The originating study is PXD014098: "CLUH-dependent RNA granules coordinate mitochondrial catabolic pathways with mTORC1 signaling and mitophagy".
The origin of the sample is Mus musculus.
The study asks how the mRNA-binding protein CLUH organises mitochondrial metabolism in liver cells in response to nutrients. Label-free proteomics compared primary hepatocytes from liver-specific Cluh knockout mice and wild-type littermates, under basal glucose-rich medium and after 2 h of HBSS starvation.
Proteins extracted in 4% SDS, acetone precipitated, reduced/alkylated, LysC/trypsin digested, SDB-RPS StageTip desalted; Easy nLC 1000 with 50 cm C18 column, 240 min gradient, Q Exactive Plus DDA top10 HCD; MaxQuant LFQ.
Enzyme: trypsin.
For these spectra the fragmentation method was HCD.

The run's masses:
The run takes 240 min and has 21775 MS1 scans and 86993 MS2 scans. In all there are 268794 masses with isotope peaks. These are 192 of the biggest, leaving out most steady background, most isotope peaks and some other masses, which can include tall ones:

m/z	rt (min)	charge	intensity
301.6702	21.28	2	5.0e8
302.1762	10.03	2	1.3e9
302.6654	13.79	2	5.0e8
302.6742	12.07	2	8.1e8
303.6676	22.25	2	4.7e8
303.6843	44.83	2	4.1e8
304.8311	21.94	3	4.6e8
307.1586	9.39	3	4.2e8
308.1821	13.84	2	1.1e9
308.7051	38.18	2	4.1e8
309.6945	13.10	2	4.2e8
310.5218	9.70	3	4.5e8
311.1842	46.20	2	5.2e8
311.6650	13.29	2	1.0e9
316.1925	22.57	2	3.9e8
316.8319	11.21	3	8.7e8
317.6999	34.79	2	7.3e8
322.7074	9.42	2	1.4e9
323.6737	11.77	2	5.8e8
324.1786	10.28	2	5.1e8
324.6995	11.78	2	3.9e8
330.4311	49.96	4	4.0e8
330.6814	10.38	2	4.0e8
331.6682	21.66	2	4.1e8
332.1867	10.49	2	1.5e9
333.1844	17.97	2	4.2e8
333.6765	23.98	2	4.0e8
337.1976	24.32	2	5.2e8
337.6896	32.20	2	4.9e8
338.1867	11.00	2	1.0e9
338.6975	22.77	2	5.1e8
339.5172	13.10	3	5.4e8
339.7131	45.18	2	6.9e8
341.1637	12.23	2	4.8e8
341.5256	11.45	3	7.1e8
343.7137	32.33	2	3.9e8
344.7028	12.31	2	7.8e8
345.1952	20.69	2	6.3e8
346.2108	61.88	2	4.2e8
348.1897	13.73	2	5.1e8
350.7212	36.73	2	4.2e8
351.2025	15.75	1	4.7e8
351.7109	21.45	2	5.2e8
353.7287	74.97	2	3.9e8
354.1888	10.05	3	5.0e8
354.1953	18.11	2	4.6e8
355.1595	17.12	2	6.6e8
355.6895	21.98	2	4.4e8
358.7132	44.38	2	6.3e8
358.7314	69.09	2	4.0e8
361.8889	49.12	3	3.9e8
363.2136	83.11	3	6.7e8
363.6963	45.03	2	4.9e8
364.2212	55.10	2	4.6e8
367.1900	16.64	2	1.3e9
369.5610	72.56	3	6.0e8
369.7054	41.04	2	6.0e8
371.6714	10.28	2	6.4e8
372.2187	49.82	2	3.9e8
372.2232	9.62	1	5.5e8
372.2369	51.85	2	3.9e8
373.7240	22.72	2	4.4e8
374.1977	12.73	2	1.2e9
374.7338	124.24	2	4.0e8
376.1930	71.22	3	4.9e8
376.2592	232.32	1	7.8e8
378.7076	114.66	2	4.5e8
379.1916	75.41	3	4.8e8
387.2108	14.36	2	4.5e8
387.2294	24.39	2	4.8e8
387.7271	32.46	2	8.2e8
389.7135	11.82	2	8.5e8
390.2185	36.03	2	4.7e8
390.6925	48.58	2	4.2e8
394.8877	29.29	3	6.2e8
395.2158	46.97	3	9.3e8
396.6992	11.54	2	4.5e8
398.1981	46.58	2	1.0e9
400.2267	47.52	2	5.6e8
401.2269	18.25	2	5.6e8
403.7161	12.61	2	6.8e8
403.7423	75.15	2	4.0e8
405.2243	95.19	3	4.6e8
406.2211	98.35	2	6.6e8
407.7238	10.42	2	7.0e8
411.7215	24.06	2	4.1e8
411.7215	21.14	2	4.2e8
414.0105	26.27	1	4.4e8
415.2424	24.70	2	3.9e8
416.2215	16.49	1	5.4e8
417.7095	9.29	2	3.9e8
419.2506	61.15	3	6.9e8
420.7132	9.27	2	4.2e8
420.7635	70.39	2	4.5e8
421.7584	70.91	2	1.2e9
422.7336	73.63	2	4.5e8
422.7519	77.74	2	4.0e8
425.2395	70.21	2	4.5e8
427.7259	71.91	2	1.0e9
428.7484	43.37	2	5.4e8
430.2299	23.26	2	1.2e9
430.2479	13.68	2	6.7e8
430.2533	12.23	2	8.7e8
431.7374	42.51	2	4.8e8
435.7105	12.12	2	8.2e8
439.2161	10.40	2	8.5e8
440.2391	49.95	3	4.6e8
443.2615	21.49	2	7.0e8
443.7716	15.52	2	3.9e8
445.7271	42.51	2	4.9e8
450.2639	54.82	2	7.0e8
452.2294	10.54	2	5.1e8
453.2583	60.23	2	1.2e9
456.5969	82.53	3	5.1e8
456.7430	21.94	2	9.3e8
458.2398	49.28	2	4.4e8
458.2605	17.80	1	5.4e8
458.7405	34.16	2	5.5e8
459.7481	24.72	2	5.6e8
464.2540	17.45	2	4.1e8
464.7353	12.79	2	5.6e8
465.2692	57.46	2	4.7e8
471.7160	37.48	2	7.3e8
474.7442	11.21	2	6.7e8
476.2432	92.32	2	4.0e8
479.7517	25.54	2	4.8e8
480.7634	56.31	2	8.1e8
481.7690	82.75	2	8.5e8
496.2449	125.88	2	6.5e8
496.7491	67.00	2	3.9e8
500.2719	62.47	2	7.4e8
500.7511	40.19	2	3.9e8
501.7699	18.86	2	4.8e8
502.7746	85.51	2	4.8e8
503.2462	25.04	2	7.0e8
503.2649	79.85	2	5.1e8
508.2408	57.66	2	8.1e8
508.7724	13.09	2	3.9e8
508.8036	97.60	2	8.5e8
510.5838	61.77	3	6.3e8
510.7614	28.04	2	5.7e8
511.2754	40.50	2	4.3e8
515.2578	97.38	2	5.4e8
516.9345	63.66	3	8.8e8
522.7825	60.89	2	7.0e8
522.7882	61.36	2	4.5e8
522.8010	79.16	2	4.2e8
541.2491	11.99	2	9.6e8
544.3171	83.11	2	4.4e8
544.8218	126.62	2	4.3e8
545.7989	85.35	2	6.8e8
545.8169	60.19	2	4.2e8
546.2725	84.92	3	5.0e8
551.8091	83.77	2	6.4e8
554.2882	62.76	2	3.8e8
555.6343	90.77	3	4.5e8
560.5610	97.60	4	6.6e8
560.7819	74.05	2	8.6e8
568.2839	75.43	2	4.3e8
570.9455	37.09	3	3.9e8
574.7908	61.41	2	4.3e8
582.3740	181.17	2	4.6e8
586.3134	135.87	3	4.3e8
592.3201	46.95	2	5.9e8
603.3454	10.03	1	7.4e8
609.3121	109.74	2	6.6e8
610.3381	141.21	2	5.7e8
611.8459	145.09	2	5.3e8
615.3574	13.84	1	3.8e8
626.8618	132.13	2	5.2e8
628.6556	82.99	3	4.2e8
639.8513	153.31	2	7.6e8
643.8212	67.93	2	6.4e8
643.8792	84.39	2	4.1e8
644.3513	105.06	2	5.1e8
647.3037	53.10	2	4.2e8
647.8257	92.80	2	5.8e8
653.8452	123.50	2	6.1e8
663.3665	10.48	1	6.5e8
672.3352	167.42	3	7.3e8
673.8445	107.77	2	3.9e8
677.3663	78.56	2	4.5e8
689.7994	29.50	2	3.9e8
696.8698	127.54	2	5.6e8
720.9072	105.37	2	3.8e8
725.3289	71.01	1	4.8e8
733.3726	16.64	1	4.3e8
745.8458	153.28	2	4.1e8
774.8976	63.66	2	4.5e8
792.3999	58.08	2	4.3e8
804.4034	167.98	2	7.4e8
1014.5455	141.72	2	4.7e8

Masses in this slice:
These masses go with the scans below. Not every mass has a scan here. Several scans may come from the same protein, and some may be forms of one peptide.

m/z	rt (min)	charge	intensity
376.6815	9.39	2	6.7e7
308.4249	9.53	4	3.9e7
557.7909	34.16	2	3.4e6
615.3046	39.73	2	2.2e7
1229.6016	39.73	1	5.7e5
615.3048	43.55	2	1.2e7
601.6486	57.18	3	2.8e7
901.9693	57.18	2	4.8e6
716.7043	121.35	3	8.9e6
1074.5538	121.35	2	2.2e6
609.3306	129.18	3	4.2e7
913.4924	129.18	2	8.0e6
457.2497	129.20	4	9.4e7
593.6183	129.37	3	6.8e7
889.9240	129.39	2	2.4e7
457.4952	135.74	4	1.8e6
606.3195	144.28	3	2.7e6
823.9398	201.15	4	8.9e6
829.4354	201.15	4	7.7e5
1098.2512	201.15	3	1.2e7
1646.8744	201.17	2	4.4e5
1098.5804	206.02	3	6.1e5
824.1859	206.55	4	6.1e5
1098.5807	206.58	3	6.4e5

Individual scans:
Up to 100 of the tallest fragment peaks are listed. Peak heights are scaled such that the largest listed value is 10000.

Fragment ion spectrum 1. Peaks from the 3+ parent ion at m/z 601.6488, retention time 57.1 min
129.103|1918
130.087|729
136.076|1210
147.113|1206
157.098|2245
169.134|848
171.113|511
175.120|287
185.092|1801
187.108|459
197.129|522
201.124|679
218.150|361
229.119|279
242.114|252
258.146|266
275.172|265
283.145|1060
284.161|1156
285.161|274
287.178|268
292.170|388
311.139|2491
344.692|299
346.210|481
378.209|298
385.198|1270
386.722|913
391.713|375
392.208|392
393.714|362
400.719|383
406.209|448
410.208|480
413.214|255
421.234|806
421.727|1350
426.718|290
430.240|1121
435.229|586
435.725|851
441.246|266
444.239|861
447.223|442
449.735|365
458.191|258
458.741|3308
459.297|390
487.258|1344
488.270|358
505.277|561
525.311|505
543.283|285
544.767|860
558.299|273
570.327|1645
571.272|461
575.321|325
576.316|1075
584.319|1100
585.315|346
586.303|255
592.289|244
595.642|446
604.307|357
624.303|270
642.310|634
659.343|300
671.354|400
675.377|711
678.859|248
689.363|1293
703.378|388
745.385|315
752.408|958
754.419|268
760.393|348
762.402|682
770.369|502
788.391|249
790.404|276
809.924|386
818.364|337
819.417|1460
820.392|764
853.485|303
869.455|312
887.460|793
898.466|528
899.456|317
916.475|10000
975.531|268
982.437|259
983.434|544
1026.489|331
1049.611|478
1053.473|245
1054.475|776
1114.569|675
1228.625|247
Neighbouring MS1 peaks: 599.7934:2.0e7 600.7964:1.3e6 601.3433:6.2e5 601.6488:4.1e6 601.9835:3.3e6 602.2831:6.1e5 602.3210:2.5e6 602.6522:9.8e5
Annotated peaks: 129.103 = y1-H2O, 130.087 = y1-NH3, 136.076 = imm. Y, 147.113 = y1, 157.098 = a2, 169.134 = int. PV-CO, 185.092 = b2, 197.129 = int. PV, 242.114 = int. PGS, 258.146 = y2-NH3, 275.172 = y2, 284.161 = b3, 346.210 = y3, 385.198 = b7-NH3++, 393.714 = b7++, 406.209 = int. YKN, 410.208 = y8++, 435.229 = b8-H2O++, 435.725 = b8-NH3++, 441.246 = int. KNPT, 444.239 = b8++, 447.223 = b4, 449.735 = y9-H2O++, 458.191 = int. PGSSE, 458.741 = y9++, 459.297 = y4, 505.277 = int. VYKN, 558.299 = b5-NH3, 570.327 = y5-H2O, 571.272 = int. PGSSEL, 575.321 = b5, 595.642 = prec-H2O+++, 671.354 = b6-H2O, 675.377 = y6, 678.859 = y13++, 689.363 = b6, 745.385 = y7-NH3, 760.393 = y14++, 762.402 = y7, 809.924 = y15++, 819.417 = y8, 820.392 = b16-NH3++, 869.455 = b8-H2O, 887.460 = b8, 898.466 = y9-H2O, 899.456 = y9-NH3, 916.475 = y9, 1114.569 = y11, 1228.625 = y12
Assignment: SPVYKNPTPGSSELAQK
Assignment confidence: secure, 99%
Could also be: none close
Likely interfering peptide: ARLAGDPAPVVNDIHKK, charge 3, m/z 601.01; its peaks: 584.319 = b6, 752.408 = b8, 754.419 = y6, 853.485 = y7, 1049.611 = y9

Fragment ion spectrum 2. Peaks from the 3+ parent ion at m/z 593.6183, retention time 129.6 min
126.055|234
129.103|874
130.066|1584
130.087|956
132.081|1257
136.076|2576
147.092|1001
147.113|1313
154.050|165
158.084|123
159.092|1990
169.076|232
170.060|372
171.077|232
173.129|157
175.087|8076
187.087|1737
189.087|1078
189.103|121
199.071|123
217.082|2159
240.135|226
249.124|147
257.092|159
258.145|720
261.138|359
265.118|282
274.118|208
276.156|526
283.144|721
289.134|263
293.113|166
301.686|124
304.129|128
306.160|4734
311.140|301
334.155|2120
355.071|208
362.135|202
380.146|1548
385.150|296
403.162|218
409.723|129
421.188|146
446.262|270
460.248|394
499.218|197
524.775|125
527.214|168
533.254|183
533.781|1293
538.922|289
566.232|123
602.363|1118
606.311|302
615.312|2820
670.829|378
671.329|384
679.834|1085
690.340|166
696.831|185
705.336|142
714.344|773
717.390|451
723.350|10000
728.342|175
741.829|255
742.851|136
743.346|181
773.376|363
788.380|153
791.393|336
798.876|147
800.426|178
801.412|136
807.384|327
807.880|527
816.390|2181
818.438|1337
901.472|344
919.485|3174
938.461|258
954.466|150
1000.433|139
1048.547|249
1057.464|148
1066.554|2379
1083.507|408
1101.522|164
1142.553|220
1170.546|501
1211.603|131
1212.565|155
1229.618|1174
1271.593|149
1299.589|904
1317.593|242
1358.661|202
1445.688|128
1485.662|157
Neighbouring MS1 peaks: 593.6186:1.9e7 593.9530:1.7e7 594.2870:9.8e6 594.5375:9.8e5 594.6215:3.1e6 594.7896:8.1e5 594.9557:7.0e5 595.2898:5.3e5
Annotated peaks: 129.103 = y1-H2O, 130.087 = y1-NH3, 136.076 = imm. Y, 147.113 = y1, 159.092 = imm. W, 189.087 = int. SE-CO, 199.071 = int. SE-H2O, 217.082 = int. SE, 249.124 = int. FT, 258.145 = y2-H2O, 265.118 = int. EY-CO, 274.118 = int. WS, 276.156 = y2, 283.144 = int. YF-CO, 293.113 = int. EY, 301.686 = y5++, 306.160 = a2, 311.140 = int. YF, 334.155 = b2, 362.135 = int. SEY-H2O, 380.146 = int. SEY, 385.150 = int. WSE-H2O, 403.162 = int. WSE, 409.723 = y7++, 421.188 = b3, 446.262 = y4, 460.248 = y8++, 524.775 = y9-H2O++, 527.214 = int. SEYF, 533.781 = y9++, 602.363 = y5, 606.311 = y10-H2O++, 615.312 = y10++, 670.829 = y11-H2O++, 671.329 = y11-H2O++ M+1, 679.834 = y11++, 714.344 = y12-H2O++, 717.390 = y6, 723.350 = y12++, 743.346 = b12-H2O++, 800.426 = y7-H2O, 801.412 = y7-NH3, 807.384 = y13-H2O++, 807.880 = y13-H2O++ M+1, 816.390 = y13++, 818.438 = y7, 901.472 = y8-H2O, 919.485 = y8, 1048.547 = y9-H2O, 1066.554 = y9, 1211.603 = y10-H2O, 1229.618 = y10, 1358.661 = y11, 1445.688 = y12
Assignment: FWSEYFTTDRGLEK
Assignment confidence: secure, 99%
Could also be: none close

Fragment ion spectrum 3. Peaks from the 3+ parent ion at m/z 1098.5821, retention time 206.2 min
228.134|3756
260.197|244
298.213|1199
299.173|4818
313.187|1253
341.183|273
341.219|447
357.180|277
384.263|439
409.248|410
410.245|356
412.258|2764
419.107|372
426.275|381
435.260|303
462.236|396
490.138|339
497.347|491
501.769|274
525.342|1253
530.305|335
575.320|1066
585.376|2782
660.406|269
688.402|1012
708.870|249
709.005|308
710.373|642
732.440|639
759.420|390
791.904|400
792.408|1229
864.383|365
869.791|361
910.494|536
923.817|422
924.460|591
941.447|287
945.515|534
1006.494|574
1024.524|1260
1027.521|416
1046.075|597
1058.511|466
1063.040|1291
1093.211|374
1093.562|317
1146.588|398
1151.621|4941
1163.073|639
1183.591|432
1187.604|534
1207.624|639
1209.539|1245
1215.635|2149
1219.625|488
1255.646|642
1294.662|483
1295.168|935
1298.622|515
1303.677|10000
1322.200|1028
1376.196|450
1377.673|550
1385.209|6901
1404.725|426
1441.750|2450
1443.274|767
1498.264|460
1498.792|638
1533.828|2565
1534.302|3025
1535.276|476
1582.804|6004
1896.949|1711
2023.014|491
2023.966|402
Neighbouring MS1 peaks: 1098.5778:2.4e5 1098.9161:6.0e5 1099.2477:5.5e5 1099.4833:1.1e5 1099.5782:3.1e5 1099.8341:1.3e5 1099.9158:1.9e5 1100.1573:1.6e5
Annotated peaks: 228.134 = b2, 298.213 = int. ALI, 299.173 = b3, 313.187 = int. QAL, 384.263 = a4, 412.258 = b4, 426.275 = int. QALI, 435.260 = y7++, 497.347 = a5, 525.342 = b5, 585.376 = y5, 660.406 = a6, 688.402 = b6, 732.440 = y6, 791.904 = y14++, 1006.494 = y18++, 1063.040 = y19++, 1163.073 = y21++, 1219.625 = y22++, 1294.662 = y24-H2O++, 1295.168 = y24-NH3++, 1303.677 = y24++, 1376.196 = y25-H2O++, 1385.209 = y25++, 1441.750 = y26++, 1498.264 = y27++, 1498.792 = b14, 1533.828 = y28++, 1582.804 = y14, 1896.949 = y17
Assignment: VQALIYPALQ[+0.9840]ALDTNVPSQQEGSHFPVLTR
Assignment confidence: probable, 95%
Could also be: none close

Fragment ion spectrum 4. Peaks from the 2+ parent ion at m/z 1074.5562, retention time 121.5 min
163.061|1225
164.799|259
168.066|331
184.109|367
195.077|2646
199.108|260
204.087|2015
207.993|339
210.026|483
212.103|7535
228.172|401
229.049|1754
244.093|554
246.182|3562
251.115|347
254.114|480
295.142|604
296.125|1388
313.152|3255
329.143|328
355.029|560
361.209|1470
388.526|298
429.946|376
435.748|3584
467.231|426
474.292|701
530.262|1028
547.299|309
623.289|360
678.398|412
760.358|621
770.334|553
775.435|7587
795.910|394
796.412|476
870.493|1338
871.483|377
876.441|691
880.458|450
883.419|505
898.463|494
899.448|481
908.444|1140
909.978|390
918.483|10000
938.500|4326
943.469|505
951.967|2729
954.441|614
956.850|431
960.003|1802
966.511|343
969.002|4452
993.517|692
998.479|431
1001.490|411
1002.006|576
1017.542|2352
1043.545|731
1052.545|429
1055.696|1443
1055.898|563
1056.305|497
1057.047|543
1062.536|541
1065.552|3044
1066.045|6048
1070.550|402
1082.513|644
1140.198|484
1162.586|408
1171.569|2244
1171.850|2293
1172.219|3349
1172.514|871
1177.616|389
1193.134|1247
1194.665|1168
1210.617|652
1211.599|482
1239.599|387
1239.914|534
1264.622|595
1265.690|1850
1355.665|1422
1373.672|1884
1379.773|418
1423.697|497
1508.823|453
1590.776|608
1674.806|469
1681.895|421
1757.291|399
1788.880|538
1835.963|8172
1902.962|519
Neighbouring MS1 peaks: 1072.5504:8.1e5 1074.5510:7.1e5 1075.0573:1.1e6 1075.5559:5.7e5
Annotated peaks: 184.109 = a2, 195.077 = b2-NH3, 199.108 = int. PT, 212.103 = b2, 228.172 = y2-H2O, 246.182 = y2, 295.142 = b3-H2O, 296.125 = b3-NH3, 313.152 = b3, 361.209 = y3, 467.231 = b5, 474.292 = y4, 530.262 = int. PGFID, 770.334 = b8, 775.435 = y7, 883.419 = b9, 909.978 = y17-NH3++, 918.483 = y17++, 938.500 = y8, 951.967 = b18++, 960.003 = y18-H2O++, 969.002 = y18++, 1017.542 = y19++, 1065.552 = prec-H2O++, 1066.045 = prec-NH3++, 1082.513 = b11, 1177.616 = y10-NH3, 1194.665 = y10, 1210.617 = b12, 1265.690 = y11, 1355.665 = b13-H2O, 1373.672 = b13, 1674.806 = b16, 1681.895 = y15, 1835.963 = y17
Assignment: NPTPGSSELAQKYPGFIDVK
Assignment confidence: secure, 99%
Could also be: none close

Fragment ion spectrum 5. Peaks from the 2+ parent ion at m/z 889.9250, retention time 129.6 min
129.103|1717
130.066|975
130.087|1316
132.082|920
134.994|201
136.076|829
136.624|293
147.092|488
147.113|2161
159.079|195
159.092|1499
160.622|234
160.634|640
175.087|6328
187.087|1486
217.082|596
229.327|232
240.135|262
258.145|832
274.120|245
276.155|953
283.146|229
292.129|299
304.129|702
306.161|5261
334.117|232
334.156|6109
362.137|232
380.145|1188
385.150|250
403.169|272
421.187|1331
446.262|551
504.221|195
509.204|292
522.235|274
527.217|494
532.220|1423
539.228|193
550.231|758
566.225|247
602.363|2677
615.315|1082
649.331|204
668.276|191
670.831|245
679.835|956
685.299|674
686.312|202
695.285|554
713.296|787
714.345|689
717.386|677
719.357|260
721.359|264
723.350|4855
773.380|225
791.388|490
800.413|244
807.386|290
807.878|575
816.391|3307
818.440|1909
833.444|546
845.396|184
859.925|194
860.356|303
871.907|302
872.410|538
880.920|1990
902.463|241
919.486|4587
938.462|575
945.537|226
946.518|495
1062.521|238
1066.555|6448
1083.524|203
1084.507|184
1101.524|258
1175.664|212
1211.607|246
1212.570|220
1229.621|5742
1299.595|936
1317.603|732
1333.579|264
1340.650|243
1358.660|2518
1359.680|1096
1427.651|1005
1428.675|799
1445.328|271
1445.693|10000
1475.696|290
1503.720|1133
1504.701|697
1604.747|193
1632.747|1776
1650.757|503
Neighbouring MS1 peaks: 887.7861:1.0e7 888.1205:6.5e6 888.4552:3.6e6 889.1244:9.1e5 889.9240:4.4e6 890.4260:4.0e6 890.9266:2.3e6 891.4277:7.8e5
The same neutral mass as scan 2, in a different charge state and at about the same time. Shared peaks include that scan's y9, y10, y10++, y11, y11++, y12, y12++ and y13++.
Annotated peaks: 129.103 = y1-H2O, 130.087 = y1-NH3, 136.076 = imm. Y, 147.113 = y1, 159.092 = imm. W, 217.082 = int. SE, 258.145 = y2-H2O, 274.120 = int. WS, 276.155 = y2, 306.161 = a2, 334.156 = b2, 362.137 = int. SEY-H2O, 380.145 = int. SEY, 421.187 = b3, 446.262 = y4, 522.235 = a4, 527.217 = int. SEYF, 532.220 = b4-H2O, 550.231 = b4, 566.225 = int. WSEY, 602.363 = y5, 615.315 = y10++, 670.831 = y11-H2O++, 679.835 = y11++, 685.299 = a5, 695.285 = b5-H2O, 713.296 = b5, 714.345 = y12-H2O++, 717.386 = y6, 723.350 = y12++, 807.386 = y13-H2O++, 816.391 = y13++, 818.440 = y7, 860.356 = b6, 880.920 = prec-H2O++, 902.463 = y8-NH3, 919.486 = y8, 1066.555 = y9, 1211.607 = y10-H2O, 1229.621 = y10, 1333.579 = b10, 1340.650 = y11-H2O, 1358.660 = y11, 1428.675 = y12-NH3, 1445.693 = y12, 1604.747 = a13, 1632.747 = b13
Assignment: FWSEYFTTDRGLEK
Assignment confidence: secure, 99%
Could also be: none close

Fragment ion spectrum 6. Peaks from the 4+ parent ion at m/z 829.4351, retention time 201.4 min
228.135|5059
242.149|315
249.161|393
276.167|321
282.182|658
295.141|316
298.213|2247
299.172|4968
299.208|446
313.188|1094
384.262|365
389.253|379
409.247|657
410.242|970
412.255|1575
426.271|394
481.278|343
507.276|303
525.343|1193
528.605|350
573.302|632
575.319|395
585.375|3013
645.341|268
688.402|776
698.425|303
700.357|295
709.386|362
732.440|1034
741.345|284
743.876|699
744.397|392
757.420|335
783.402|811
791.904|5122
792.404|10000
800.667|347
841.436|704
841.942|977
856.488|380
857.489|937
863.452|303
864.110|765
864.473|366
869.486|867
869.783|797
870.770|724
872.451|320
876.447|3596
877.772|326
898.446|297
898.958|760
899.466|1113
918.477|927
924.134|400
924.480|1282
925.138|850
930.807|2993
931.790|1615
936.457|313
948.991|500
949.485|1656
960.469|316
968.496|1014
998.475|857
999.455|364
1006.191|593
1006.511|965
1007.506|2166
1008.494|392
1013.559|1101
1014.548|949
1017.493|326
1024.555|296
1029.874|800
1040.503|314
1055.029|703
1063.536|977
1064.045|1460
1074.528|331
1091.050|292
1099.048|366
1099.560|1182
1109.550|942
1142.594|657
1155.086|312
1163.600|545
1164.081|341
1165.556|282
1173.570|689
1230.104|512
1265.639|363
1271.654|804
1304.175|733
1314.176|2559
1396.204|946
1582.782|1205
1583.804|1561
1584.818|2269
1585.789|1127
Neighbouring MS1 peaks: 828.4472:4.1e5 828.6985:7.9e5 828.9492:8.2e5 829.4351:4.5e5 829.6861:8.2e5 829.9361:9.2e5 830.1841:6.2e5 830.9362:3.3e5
Relative to scan 3, this peptide measures about 20.99 Da heavier. Recurring here: scan 3's b3, b4, b5, b6, y5, y6, y14 and y14++. Shifted by that mass, divided by the ion's charge: scan 3's y21++ to 1173.570, y22++ to 1230.104, y24++ to 1314.176.
Annotated peaks: 228.135 = b2, 242.149 = int. LQ, 276.167 = y2, 282.182 = int. PAL, 298.213 = int. ALI, 299.172 = b3, 313.188 = int. QAL, 384.262 = a4, 389.253 = y3, 410.242 = int. PALQ, 412.255 = b4, 426.271 = int. QALI, 481.278 = int. PALQA, 507.276 = y9++, 525.343 = b5, 585.375 = y5, 688.402 = b6, 732.440 = y6, 783.402 = y14-NH3++, 791.904 = y14++, 841.436 = y15++, 841.942 = y15++ M+1, 856.488 = b8, 869.486 = y7, 876.447 = y24+++, 898.446 = y16++, 930.807 = y25+++, 948.991 = y17++, 968.496 = y26+++, 1006.191 = y27+++, 1008.494 = y18-H2O++, 1013.559 = y9, 1017.493 = y18++, 1029.874 = y28+++, 1109.550 = y20++, 1142.594 = y10, 1173.570 = y21++, 1230.104 = y22++, 1265.639 = y23++, 1314.176 = y24++, 1582.782 = y14
Assignment: VQALIYPALQALDTNVPSQQEGSHFPVLTR + a sodium ion in place of a proton (+21.982 Da) (site open)
Assignment confidence: probable, 90%
Could also be: none close

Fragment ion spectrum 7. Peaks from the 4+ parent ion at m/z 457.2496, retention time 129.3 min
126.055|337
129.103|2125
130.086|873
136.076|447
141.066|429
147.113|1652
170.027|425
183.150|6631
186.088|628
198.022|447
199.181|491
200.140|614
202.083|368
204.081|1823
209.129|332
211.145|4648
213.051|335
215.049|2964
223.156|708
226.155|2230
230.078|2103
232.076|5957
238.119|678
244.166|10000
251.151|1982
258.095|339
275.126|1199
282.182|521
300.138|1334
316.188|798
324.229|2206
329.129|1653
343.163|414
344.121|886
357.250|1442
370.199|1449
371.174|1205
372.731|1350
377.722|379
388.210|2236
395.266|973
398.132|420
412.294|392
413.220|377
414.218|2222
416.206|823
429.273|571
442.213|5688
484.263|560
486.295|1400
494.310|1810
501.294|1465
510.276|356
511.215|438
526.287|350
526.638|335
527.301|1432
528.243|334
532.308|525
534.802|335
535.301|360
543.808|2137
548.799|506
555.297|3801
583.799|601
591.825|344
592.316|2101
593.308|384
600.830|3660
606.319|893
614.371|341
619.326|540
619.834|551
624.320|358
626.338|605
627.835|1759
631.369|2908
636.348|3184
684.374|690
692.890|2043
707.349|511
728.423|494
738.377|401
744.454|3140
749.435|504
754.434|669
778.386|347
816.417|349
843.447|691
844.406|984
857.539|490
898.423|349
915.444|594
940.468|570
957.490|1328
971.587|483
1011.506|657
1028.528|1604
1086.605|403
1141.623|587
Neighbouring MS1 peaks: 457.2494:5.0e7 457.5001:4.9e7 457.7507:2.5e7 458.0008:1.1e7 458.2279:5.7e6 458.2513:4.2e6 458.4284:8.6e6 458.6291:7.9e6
Annotated peaks: 129.103 = y1-H2O, 130.086 = y1-NH3, 147.113 = y1, 183.150 = int. PL-CO, 186.088 = int. AN, 202.083 = int. ND-CO, 204.081 = a2, 211.145 = int. PL, 223.156 = int. LH-CO, 226.155 = y2-H2O, 230.078 = int. ND, 232.076 = b2, 244.166 = y2, 251.151 = int. LH, 275.126 = int. HH, 316.188 = y5++, 324.229 = int. PLL, 329.129 = b3, 343.163 = int. DNI, 344.121 = int. NDN, 357.250 = y3, 371.174 = int. C[+57.0215]PL, 372.731 = y6++, 388.210 = int. LHH, 395.266 = int. PLLA, 414.218 = a4, 429.273 = y7++, 442.213 = b4, 484.263 = int. C[+57.0215]PLL, 486.295 = y8++, 494.310 = y4, 501.294 = int. ILHH, 527.301 = a5, 532.308 = y14+++, 534.802 = y9-H2O++, 535.301 = y9-H2O++ M+1, 543.808 = y9++, 555.297 = b5, 591.825 = y10-H2O++, 592.316 = y10-NH3++, 600.830 = y10++, 626.338 = b6, 627.835 = y11-NH3++, 631.369 = y5, 636.348 = y11++, 684.374 = y12-NH3++, 692.890 = y12++, 744.454 = y6, 749.435 = y13++, 857.539 = y7, 971.587 = y8, 1086.605 = y9
Assignment: AC[+57.0215]PLLANDNILHHLPK
Assignment confidence: secure, 99%
Could also be: none close

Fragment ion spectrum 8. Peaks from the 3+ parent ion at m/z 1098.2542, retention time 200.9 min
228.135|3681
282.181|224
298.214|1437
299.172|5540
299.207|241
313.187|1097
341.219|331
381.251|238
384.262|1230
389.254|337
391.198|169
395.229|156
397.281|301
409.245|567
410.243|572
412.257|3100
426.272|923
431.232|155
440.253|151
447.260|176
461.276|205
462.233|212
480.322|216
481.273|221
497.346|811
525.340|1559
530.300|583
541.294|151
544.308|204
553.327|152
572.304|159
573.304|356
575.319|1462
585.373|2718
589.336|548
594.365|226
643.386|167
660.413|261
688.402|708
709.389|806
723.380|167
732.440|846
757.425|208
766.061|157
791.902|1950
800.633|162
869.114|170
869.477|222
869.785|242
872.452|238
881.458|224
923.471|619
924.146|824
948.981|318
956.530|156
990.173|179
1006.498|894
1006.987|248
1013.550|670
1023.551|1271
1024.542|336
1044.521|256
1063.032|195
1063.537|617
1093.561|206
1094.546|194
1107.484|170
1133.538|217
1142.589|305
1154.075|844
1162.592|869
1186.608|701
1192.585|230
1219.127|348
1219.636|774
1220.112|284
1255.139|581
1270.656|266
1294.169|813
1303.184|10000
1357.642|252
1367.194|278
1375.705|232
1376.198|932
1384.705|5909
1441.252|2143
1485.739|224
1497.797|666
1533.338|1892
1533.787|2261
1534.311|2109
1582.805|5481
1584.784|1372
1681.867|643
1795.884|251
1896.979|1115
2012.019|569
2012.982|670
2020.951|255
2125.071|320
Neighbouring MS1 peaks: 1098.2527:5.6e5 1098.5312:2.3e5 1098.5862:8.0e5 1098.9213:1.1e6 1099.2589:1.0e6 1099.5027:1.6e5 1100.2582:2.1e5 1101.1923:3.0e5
Compared with scan 3, this peptide measures about 0.98 Da lighter. The peaks in common include that scan's b6, y5, y6, y14, y14++, y17, y18++ and y19++. Moved by the same mass, divided by the ion's charge: scan 3's y21++ to 1162.592, y22++ to 1219.127, y24++ to 1303.184, y25++ to 1384.705, y26++ to 1441.252.
Annotated peaks: 228.135 = b2, 282.181 = int. PAL, 298.214 = int. ALI, 299.172 = b3, 313.187 = int. QAL, 384.262 = a4, 389.254 = y3, 395.229 = b4-NH3, 410.243 = int. PALQ, 412.257 = b4, 426.272 = int. QALI, 461.276 = int. ALIY, 497.346 = a5, 525.340 = b5, 585.373 = y5, 594.365 = int. PALQAL, 660.413 = a6, 688.402 = b6, 732.440 = y6, 791.902 = y14++, 948.981 = y17++, 956.530 = y8, 1006.498 = y18++, 1013.550 = y9, 1063.032 = y19++, 1142.589 = y10, 1154.075 = y21-NH3++, 1162.592 = y21++, 1219.127 = y22++, 1219.636 = y22++ M+1, 1270.656 = y11, 1294.169 = y24-H2O++, 1303.184 = y24++, 1375.705 = y25-H2O++, 1376.198 = y25-NH3++, 1384.705 = y25++, 1441.252 = y26++, 1485.739 = y13, 1497.797 = y27++, 1582.805 = y14, 1681.867 = y15, 1795.884 = y16, 1896.979 = y17, 2012.019 = y18, 2125.071 = y19
Assignment: VQALIYPALQALDTNVPSQQEGSHFPVLTR
Assignment confidence: secure, 99%
Could also be: none close

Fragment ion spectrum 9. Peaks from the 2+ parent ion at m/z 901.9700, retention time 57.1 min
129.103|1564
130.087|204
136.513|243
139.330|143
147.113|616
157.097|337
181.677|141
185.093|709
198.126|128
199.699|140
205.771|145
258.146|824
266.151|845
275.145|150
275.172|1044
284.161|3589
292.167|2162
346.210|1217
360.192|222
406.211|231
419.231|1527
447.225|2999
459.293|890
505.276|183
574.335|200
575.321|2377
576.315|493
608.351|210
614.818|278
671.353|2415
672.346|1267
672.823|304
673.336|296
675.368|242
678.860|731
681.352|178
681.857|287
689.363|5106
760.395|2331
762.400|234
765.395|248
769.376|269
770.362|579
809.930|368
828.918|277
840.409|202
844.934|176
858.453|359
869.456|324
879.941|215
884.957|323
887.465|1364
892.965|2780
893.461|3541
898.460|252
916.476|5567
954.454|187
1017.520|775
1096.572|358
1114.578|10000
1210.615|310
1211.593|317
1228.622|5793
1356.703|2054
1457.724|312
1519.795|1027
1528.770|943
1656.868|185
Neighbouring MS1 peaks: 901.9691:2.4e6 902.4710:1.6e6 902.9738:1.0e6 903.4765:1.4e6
Same neutral mass as scan 1, in a different charge state and at about the same time. Shared peaks include scan 1's y6, y7, y9, y11, y12, y13++, y14++ and y15++.
Annotated peaks: 129.103 = y1-H2O, 130.087 = y1-NH3, 147.113 = y1, 157.097 = a2, 185.093 = b2, 258.146 = y2-NH3, 266.151 = b3-H2O, 275.172 = y2, 284.161 = b3, 292.167 = int. YK, 346.210 = y3, 360.192 = int. PVY, 406.211 = int. YKN, 419.231 = a4, 447.225 = b4, 459.293 = y4, 505.276 = int. VYKN, 575.321 = b5, 614.818 = y12++, 671.353 = b6-H2O, 672.823 = b13++, 675.368 = y6, 678.860 = y13++, 689.363 = b6, 760.395 = y14++, 762.400 = y7, 809.930 = y15++, 828.918 = b16++, 858.453 = y16++, 869.456 = b8-H2O, 887.465 = b8, 892.965 = prec-H2O++, 893.461 = prec-NH3++, 898.460 = y9-H2O, 916.476 = y9, 1017.520 = y10, 1096.572 = y11-H2O, 1114.578 = y11, 1210.615 = y12-H2O, 1211.593 = y12-NH3, 1228.622 = y12, 1356.703 = y13, 1457.724 = b14, 1528.770 = b15
Assignment: SPVYKNPTPGSSELAQK
Assignment confidence: secure, 99%
Could also be: none close

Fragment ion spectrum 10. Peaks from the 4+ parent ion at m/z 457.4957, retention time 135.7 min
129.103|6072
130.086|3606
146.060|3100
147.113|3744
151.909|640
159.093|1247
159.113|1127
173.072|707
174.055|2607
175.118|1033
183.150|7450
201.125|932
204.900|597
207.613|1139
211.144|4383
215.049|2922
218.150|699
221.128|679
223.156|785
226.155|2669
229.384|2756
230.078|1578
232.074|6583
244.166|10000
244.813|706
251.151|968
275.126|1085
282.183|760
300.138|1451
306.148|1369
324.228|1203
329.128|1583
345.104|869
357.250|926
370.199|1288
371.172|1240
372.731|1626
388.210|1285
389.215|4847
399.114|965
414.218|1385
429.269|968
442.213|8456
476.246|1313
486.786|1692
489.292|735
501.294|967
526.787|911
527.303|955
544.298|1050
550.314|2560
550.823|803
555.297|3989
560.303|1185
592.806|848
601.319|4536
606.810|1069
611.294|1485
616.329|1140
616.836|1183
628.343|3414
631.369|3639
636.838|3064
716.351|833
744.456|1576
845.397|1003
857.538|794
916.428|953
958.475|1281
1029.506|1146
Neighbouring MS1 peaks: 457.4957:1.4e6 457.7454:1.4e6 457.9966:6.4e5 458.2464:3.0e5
Against scan 7, the neutral mass is about 0.98 Da heavier. The peaks in common include scan 7's y1, y2, y3, y5, y6, y6++, y7 and y7++. Shifted by that mass, divided by the ion's charge: that scan's y8++ to 486.786, y9++ to 544.298, y10++ to 601.319, y11++ to 636.838.
Annotated peaks: 129.103 = y1-H2O, 130.086 = y1-NH3, 147.113 = y1, 183.150 = int. PL-CO, 211.144 = int. PL, 223.156 = int. LH-CO, 226.155 = y2-H2O, 230.078 = int. ND, 232.074 = b2, 244.166 = y2, 251.151 = int. LH, 275.126 = int. HH, 324.228 = int. PLL, 329.128 = b3, 345.104 = int. NDN[+0.9840], 357.250 = y3, 372.731 = y6++, 388.210 = int. LHH, 414.218 = a4, 429.269 = y7++, 442.213 = b4, 486.786 = y8++, 501.294 = int. ILHH, 527.303 = a5, 544.298 = y9++, 555.297 = b5, 592.806 = y10-NH3++, 601.319 = y10++, 631.369 = y5, 636.838 = y11++, 744.456 = y6, 857.538 = y7
Assignment: AC[+57.0215]PLLANDN[+0.9840]ILHHLPK
Assignment confidence: secure, 98%
Could also be: none close

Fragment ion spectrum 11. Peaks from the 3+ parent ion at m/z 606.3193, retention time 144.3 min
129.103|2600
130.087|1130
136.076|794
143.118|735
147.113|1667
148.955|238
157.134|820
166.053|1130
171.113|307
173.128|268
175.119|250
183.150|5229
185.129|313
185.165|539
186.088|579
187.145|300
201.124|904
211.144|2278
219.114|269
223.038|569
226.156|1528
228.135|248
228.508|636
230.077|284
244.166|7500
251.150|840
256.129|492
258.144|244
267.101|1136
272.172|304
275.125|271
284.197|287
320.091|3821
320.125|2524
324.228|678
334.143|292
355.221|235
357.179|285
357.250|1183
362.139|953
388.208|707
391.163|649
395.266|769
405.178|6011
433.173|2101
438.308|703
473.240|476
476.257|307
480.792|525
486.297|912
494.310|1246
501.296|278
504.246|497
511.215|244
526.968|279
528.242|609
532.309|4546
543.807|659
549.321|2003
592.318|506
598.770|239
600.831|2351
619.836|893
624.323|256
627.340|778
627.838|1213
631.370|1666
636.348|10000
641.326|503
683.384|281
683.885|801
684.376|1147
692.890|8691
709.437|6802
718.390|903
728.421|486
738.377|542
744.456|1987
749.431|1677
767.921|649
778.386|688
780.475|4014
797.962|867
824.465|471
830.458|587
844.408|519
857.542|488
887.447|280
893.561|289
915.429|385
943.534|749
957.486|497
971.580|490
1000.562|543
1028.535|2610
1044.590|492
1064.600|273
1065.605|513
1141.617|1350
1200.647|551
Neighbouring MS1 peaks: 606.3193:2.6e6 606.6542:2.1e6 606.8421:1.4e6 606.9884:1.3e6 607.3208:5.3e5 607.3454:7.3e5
Relative to scan 7, the neutral mass is about 9.03 Da lighter. The peaks in common include that scan's y8, y8++, y9++, y10++, y11++, y12++, y13++ and y14+++. Moved by the same mass: that scan's b2 to 223.038, b3 to 320.091, b4 to 433.173.
Annotated peaks: 129.103 = y1-H2O, 130.087 = y1-NH3, 147.113 = y1, 157.134 = int. LA-CO, 183.150 = int. PL-CO, 185.129 = int. LA, 186.088 = int. AN, 211.144 = int. PL, 223.038 = b2, 226.156 = y2-H2O, 228.135 = int. NI, 230.077 = int. ND, 244.166 = y2, 251.150 = int. LH, 275.125 = int. HH, 320.091 = b3, 324.228 = int. PLL, 357.250 = y3, 362.139 = int. C[+47.9847]PL, 388.208 = int. LHH, 395.266 = int. PLLA, 405.178 = a4, 433.173 = b4, 486.297 = y8++, 494.310 = y4, 501.296 = int. ILHH, 528.242 = b5-H2O, 532.309 = y14+++, 543.807 = y9++, 592.318 = y10-NH3++, 600.831 = y10++, 627.340 = y11-H2O++, 627.838 = y11-NH3++, 631.370 = y5, 636.348 = y11++, 683.885 = y12-H2O++, 684.376 = y12-NH3++, 692.890 = y12++, 744.456 = y6, 749.431 = y13++, 778.386 = b14-H2O++, 797.962 = y14++, 857.542 = y7, 971.580 = y8, 1200.647 = y10
Assignment: AC[+47.9847]PLLANDNILHHLPK
Assignment confidence: probable, 90%
Could also be: none close

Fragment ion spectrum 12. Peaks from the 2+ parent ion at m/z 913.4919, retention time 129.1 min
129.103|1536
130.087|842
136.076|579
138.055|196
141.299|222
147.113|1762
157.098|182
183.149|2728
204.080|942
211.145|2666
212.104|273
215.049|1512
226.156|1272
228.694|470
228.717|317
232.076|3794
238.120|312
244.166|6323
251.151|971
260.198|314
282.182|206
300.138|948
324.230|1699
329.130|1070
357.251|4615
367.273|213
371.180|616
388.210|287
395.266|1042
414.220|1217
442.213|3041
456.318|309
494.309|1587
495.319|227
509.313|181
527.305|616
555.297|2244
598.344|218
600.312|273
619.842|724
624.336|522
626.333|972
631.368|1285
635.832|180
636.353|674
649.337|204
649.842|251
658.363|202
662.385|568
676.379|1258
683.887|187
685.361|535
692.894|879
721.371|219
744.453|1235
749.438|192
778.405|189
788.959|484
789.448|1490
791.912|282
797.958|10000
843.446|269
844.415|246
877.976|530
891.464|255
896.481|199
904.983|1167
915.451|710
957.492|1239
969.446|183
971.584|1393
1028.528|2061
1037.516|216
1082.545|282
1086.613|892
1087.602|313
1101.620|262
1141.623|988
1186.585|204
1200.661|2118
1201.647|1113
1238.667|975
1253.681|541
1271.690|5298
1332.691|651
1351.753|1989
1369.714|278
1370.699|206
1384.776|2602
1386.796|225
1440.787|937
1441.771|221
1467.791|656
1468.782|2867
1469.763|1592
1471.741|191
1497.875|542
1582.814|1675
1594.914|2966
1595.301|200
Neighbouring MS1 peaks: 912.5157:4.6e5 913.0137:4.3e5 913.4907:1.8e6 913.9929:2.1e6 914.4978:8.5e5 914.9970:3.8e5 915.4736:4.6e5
Same neutral mass as scan 7, in a different charge state and at about the same time. The peaks in common include scan 7's y4, y5, y6, y8, y9, y11++, y12++ and y13++.
Annotated peaks: 129.103 = y1-H2O, 130.087 = y1-NH3, 147.113 = y1, 183.149 = int. PL-CO, 204.080 = a2, 211.145 = int. PL, 226.156 = y2-H2O, 232.076 = b2, 244.166 = y2, 251.151 = int. LH, 324.230 = int. PLL, 329.130 = b3, 357.251 = y3, 388.210 = int. LHH, 395.266 = int. PLLA, 414.220 = a4, 442.213 = b4, 494.309 = y4, 509.313 = int. PLLAN, 527.305 = a5, 555.297 = b5, 598.344 = a6, 624.336 = int. PLLAND, 626.333 = b6, 631.368 = y5, 636.353 = y11++, 683.887 = y12-H2O++, 692.894 = y12++, 744.453 = y6, 749.438 = y13++, 788.959 = y14-H2O++, 789.448 = y14-NH3++, 791.912 = b14++, 797.958 = y14++, 877.976 = y15++, 904.983 = prec-NH3++, 969.446 = b9, 971.584 = y8, 1082.545 = b10, 1086.613 = y9, 1200.661 = y10, 1253.681 = y11-H2O, 1271.690 = y11, 1332.691 = b12, 1384.776 = y12, 1497.875 = y13, 1582.814 = b14, 1594.914 = y14
Assignment: AC[+57.0215]PLLANDNILHHLPK
Assignment confidence: secure, 99%
Could also be: none close

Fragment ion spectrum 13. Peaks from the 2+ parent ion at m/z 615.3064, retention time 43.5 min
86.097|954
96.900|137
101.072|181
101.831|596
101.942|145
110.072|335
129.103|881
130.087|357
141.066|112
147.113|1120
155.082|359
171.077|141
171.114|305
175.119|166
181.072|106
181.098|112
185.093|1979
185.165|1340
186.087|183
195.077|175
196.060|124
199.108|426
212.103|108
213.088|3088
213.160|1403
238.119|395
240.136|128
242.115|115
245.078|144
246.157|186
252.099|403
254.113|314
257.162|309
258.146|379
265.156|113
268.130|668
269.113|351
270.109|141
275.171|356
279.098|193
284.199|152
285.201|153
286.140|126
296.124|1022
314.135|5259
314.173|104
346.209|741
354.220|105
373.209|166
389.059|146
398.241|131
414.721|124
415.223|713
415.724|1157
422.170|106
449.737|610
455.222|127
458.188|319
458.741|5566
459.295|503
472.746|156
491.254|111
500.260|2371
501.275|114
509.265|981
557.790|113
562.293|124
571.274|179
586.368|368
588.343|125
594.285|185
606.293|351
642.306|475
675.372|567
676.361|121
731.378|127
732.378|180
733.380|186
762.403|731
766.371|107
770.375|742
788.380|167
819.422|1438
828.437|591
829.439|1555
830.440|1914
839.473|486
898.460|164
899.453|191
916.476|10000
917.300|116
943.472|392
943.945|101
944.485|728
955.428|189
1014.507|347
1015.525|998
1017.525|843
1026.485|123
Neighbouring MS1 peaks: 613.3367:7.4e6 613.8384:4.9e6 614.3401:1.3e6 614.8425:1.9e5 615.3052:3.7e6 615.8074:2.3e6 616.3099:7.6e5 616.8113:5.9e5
Against scan 1, this peptide measures about 573.33 Da lighter. The peaks in common include scan 1's y2, y3, y4, y6, y7, y8, y9 and y9++. Shifted by that mass: scan 1's b8 to 314.135 (b3 here).
Annotated peaks: 86.097 = imm. L/I, 101.072 = imm. Q, 129.103 = y1-H2O, 130.087 = y1-NH3, 147.113 = y1, 155.082 = int. PG, 171.114 = int. PT-CO, 181.098 = int. PT-H2O, 185.093 = a2, 195.077 = b2-H2O, 196.060 = b2-NH3, 199.108 = int. PT, 213.088 = b2, 242.115 = int. PGS, 257.162 = y2-H2O, 258.146 = y2-NH3, 275.171 = y2, 286.140 = a3, 296.124 = b3-H2O, 314.135 = b3, 314.173 = int. ELA, 346.209 = y3, 449.737 = y9-H2O++, 458.188 = int. PGSSE, 458.741 = y9++, 459.295 = y4, 500.260 = y10-H2O++, 509.265 = y10++, 557.790 = y11++, 571.274 = int. PGSSEL, 606.293 = prec-H2O++, 675.372 = y6, 762.403 = y7, 819.422 = y8, 898.460 = y9-H2O, 899.453 = y9-NH3, 916.476 = y9, 1017.525 = y10
Assignment: N[+0.9840]PTPGSSELAQK
Assignment confidence: secure, 99%
Could also be: none close

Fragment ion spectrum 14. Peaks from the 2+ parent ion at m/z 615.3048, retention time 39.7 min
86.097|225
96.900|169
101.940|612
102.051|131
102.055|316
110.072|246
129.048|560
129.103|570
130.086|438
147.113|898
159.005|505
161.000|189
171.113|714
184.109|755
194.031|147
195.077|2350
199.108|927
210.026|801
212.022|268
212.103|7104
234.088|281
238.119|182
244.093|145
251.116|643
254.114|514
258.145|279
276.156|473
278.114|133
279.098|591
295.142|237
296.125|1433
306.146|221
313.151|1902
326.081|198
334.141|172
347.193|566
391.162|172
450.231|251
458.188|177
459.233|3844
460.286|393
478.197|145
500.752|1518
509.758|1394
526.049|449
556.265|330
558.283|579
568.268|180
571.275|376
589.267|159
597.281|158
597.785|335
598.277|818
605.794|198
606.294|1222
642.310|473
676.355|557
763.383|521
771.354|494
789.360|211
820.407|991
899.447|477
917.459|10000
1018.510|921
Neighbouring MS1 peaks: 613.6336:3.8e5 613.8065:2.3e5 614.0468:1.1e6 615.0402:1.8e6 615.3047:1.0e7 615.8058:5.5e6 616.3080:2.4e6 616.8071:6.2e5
Against scan 4, this peptide measures about 918.50 Da lighter. The peaks in common include that scan's b2 and b3. Moved by the same mass, divided by the ion's charge: that scan's y10 to 276.156 (y2 here), y11 to 347.193 (y3 here), y15 to 763.383 (y7 here), y17 to 917.459 (y9 here), y17++ to 459.233 (y9++ here).
Annotated peaks: 86.097 = imm. L/I, 102.055 = imm. E, 129.103 = y1-H2O, 130.086 = y1-NH3, 147.113 = y1, 171.113 = int. PT-CO, 184.109 = a2, 195.077 = b2-NH3, 199.108 = int. PT, 212.103 = b2, 258.145 = y2-H2O, 276.156 = y2, 295.142 = b3-H2O, 296.125 = b3-NH3, 313.151 = b3, 347.193 = y3, 450.231 = y9-H2O++, 458.188 = int. PGSSE, 459.233 = y9++, 500.752 = y10-H2O++, 509.758 = y10++, 558.283 = y11++, 571.275 = int. PGSSEL, 606.294 = prec-H2O++, 676.355 = y6, 763.383 = y7, 820.407 = y8, 899.447 = y9-H2O, 917.459 = y9, 1018.510 = y10
Assignment: NPTPGSSELAQ[+0.9840]K
Assignment confidence: secure, 99%
Could also be: none close

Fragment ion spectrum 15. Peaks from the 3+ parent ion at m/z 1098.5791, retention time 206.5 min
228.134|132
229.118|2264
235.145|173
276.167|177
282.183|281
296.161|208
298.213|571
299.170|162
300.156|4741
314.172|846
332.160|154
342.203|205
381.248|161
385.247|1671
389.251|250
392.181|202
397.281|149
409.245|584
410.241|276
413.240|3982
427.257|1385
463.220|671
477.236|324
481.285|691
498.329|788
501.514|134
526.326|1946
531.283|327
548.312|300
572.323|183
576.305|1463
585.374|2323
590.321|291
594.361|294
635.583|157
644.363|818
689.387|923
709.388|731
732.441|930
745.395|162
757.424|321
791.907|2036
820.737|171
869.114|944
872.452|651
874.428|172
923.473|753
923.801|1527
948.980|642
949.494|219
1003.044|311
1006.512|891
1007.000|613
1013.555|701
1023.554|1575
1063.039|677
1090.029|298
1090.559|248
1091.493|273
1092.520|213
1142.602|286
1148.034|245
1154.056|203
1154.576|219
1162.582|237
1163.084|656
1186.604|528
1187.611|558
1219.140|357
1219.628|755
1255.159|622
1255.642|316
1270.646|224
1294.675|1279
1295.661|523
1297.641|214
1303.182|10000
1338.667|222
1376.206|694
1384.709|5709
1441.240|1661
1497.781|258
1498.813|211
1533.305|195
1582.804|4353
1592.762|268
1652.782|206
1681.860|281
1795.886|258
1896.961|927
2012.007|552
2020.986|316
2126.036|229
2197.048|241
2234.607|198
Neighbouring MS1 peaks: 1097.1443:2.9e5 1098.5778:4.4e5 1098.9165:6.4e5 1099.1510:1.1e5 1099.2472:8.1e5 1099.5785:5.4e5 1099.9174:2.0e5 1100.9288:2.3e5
The same precursor as scan 3 and at about the same time. A modification may sit on another residue here, which would move the fragments between the two sites. The peaks in common include that scan's b14, y5, y6, y14, y14++, y17, y18++ and y19++.
Annotated peaks: 229.118 = b2, 276.167 = y2, 282.183 = int. PAL, 298.213 = int. ALI, 300.156 = b3, 314.172 = int. Q[+0.9840]AL, 332.160 = int. YPA, 385.247 = a4, 389.251 = y3, 410.241 = int. PALQ, 413.240 = b4, 427.257 = int. Q[+0.9840]ALI, 498.329 = a5, 526.326 = b5, 585.374 = y5, 594.361 = int. PALQAL, 689.387 = b6, 732.441 = y6, 791.907 = y14++, 948.980 = y17++, 1006.512 = y18++, 1013.555 = y9, 1063.039 = y19++, 1090.029 = y20-NH3++, 1142.602 = y10, 1154.056 = y21-NH3++, 1162.582 = y21++, 1219.140 = y22++, 1270.646 = y11, 1294.675 = y24-NH3++, 1303.182 = y24++, 1376.206 = y25-NH3++, 1384.709 = y25++, 1441.240 = y26++, 1497.781 = y27++, 1498.813 = b14, 1533.305 = y28++, 1582.804 = y14, 1681.860 = y15, 1795.886 = y16, 1896.961 = y17, 2012.007 = y18
Assignment: VQ[+0.9840]ALIYPALQALDTNVPSQQEGSHFPVLTR
Assignment confidence: secure, 98%
Could also be: none close

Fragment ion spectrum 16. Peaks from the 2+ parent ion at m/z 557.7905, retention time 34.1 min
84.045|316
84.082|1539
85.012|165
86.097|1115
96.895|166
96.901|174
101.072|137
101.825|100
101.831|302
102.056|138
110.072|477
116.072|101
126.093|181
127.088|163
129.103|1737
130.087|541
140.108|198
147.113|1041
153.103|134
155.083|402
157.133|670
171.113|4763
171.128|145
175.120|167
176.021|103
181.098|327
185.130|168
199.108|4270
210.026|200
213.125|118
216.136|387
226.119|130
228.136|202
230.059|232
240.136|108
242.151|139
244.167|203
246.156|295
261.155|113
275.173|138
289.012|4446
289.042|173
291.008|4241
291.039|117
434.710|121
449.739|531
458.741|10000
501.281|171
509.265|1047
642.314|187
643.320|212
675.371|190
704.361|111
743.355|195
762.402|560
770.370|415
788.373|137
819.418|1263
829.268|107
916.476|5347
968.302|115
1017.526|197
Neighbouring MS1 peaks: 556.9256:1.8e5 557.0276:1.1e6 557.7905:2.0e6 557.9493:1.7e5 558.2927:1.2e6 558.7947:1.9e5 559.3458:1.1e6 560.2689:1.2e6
Against scan 1, the neutral mass is about 688.36 Da lighter. Shared peaks include scan 1's y1, y2, y6, y7, y8, y9 and y9++. Shifted by that mass: scan 1's b8 to 199.108 (b2 here).
Annotated peaks: 84.045 = imm. E-H2O, 84.082 = imm. K-NH3, 86.097 = imm. L/I, 101.072 = imm. Q, 102.056 = imm. E, 127.088 = int. PG-CO, 129.103 = y1-H2O, 130.087 = y1-NH3, 147.113 = y1, 155.083 = int. PG, 157.133 = int. LA-CO, 171.113 = a2, 181.098 = b2-H2O, 185.130 = int. LA, 199.108 = b2, 275.173 = y2, 449.739 = y9-H2O++, 458.741 = y9++, 509.265 = y10++, 675.371 = y6, 762.402 = y7, 819.418 = y8, 916.476 = y9, 1017.526 = y10
Assignment: PTPGSSELAQK
Assignment confidence: secure, 99%
Could also be: none close

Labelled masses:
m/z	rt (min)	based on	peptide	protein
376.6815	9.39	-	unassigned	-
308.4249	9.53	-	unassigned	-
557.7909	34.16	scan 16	PTPGSSELAQK	Aadac
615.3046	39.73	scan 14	NPTPGSSELAQ[+0.9840]K	Aadac
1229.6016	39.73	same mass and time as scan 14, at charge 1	NPTPGSSELAQ[+0.9840]K	Aadac
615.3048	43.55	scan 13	N[+0.9840]PTPGSSELAQK	Aadac
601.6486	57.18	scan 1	SPVYKNPTPGSSELAQK	Aadac
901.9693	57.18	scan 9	SPVYKNPTPGSSELAQK	Aadac
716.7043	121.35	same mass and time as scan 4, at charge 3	NPTPGSSELAQKYPGFIDVK	Aadac
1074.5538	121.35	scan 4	NPTPGSSELAQKYPGFIDVK	Aadac
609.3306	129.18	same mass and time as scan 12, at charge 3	AC[+57.0215]PLLANDNILHHLPK	Aadac
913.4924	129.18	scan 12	AC[+57.0215]PLLANDNILHHLPK	Aadac
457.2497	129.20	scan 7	AC[+57.0215]PLLANDNILHHLPK	Aadac
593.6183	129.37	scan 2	FWSEYFTTDRGLEK	Aadac
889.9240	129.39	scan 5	FWSEYFTTDRGLEK	Aadac
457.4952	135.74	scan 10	AC[+57.0215]PLLANDN[+0.9840]ILHHLPK	Aadac
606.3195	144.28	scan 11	AC[+47.9847]PLLANDNILHHLPK	Aadac
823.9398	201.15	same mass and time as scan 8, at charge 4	VQALIYPALQALDTNVPSQQEGSHFPVLTR	Aadac
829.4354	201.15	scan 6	VQALIYPALQALDTNVPSQQEGSHFPVLTR and a sodium ion in place of a proton (+21.982 Da), position not fixed by the fragments	Aadac
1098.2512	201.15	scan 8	VQALIYPALQALDTNVPSQQEGSHFPVLTR	Aadac
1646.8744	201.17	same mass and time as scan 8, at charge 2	VQALIYPALQALDTNVPSQQEGSHFPVLTR	Aadac
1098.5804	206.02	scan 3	VQALIYPALQ[+0.9840]ALDTNVPSQQEGSHFPVLTR	Aadac
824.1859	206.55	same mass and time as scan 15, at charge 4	VQ[+0.9840]ALIYPALQALDTNVPSQQEGSHFPVLTR	Aadac
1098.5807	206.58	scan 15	VQ[+0.9840]ALIYPALQALDTNVPSQQEGSHFPVLTR	Aadac

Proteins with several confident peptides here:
- Scans 1, 2, 3, 4, 5, 6, 7, 8, 9, 10, 11, 12, 13, 14, 15 and 16: 7 peptides of Arylacetamide deacetylase (Aadac, Q99PG0). These scans cover residues 213-242, 248-261 and 293-333 of its 398 residues.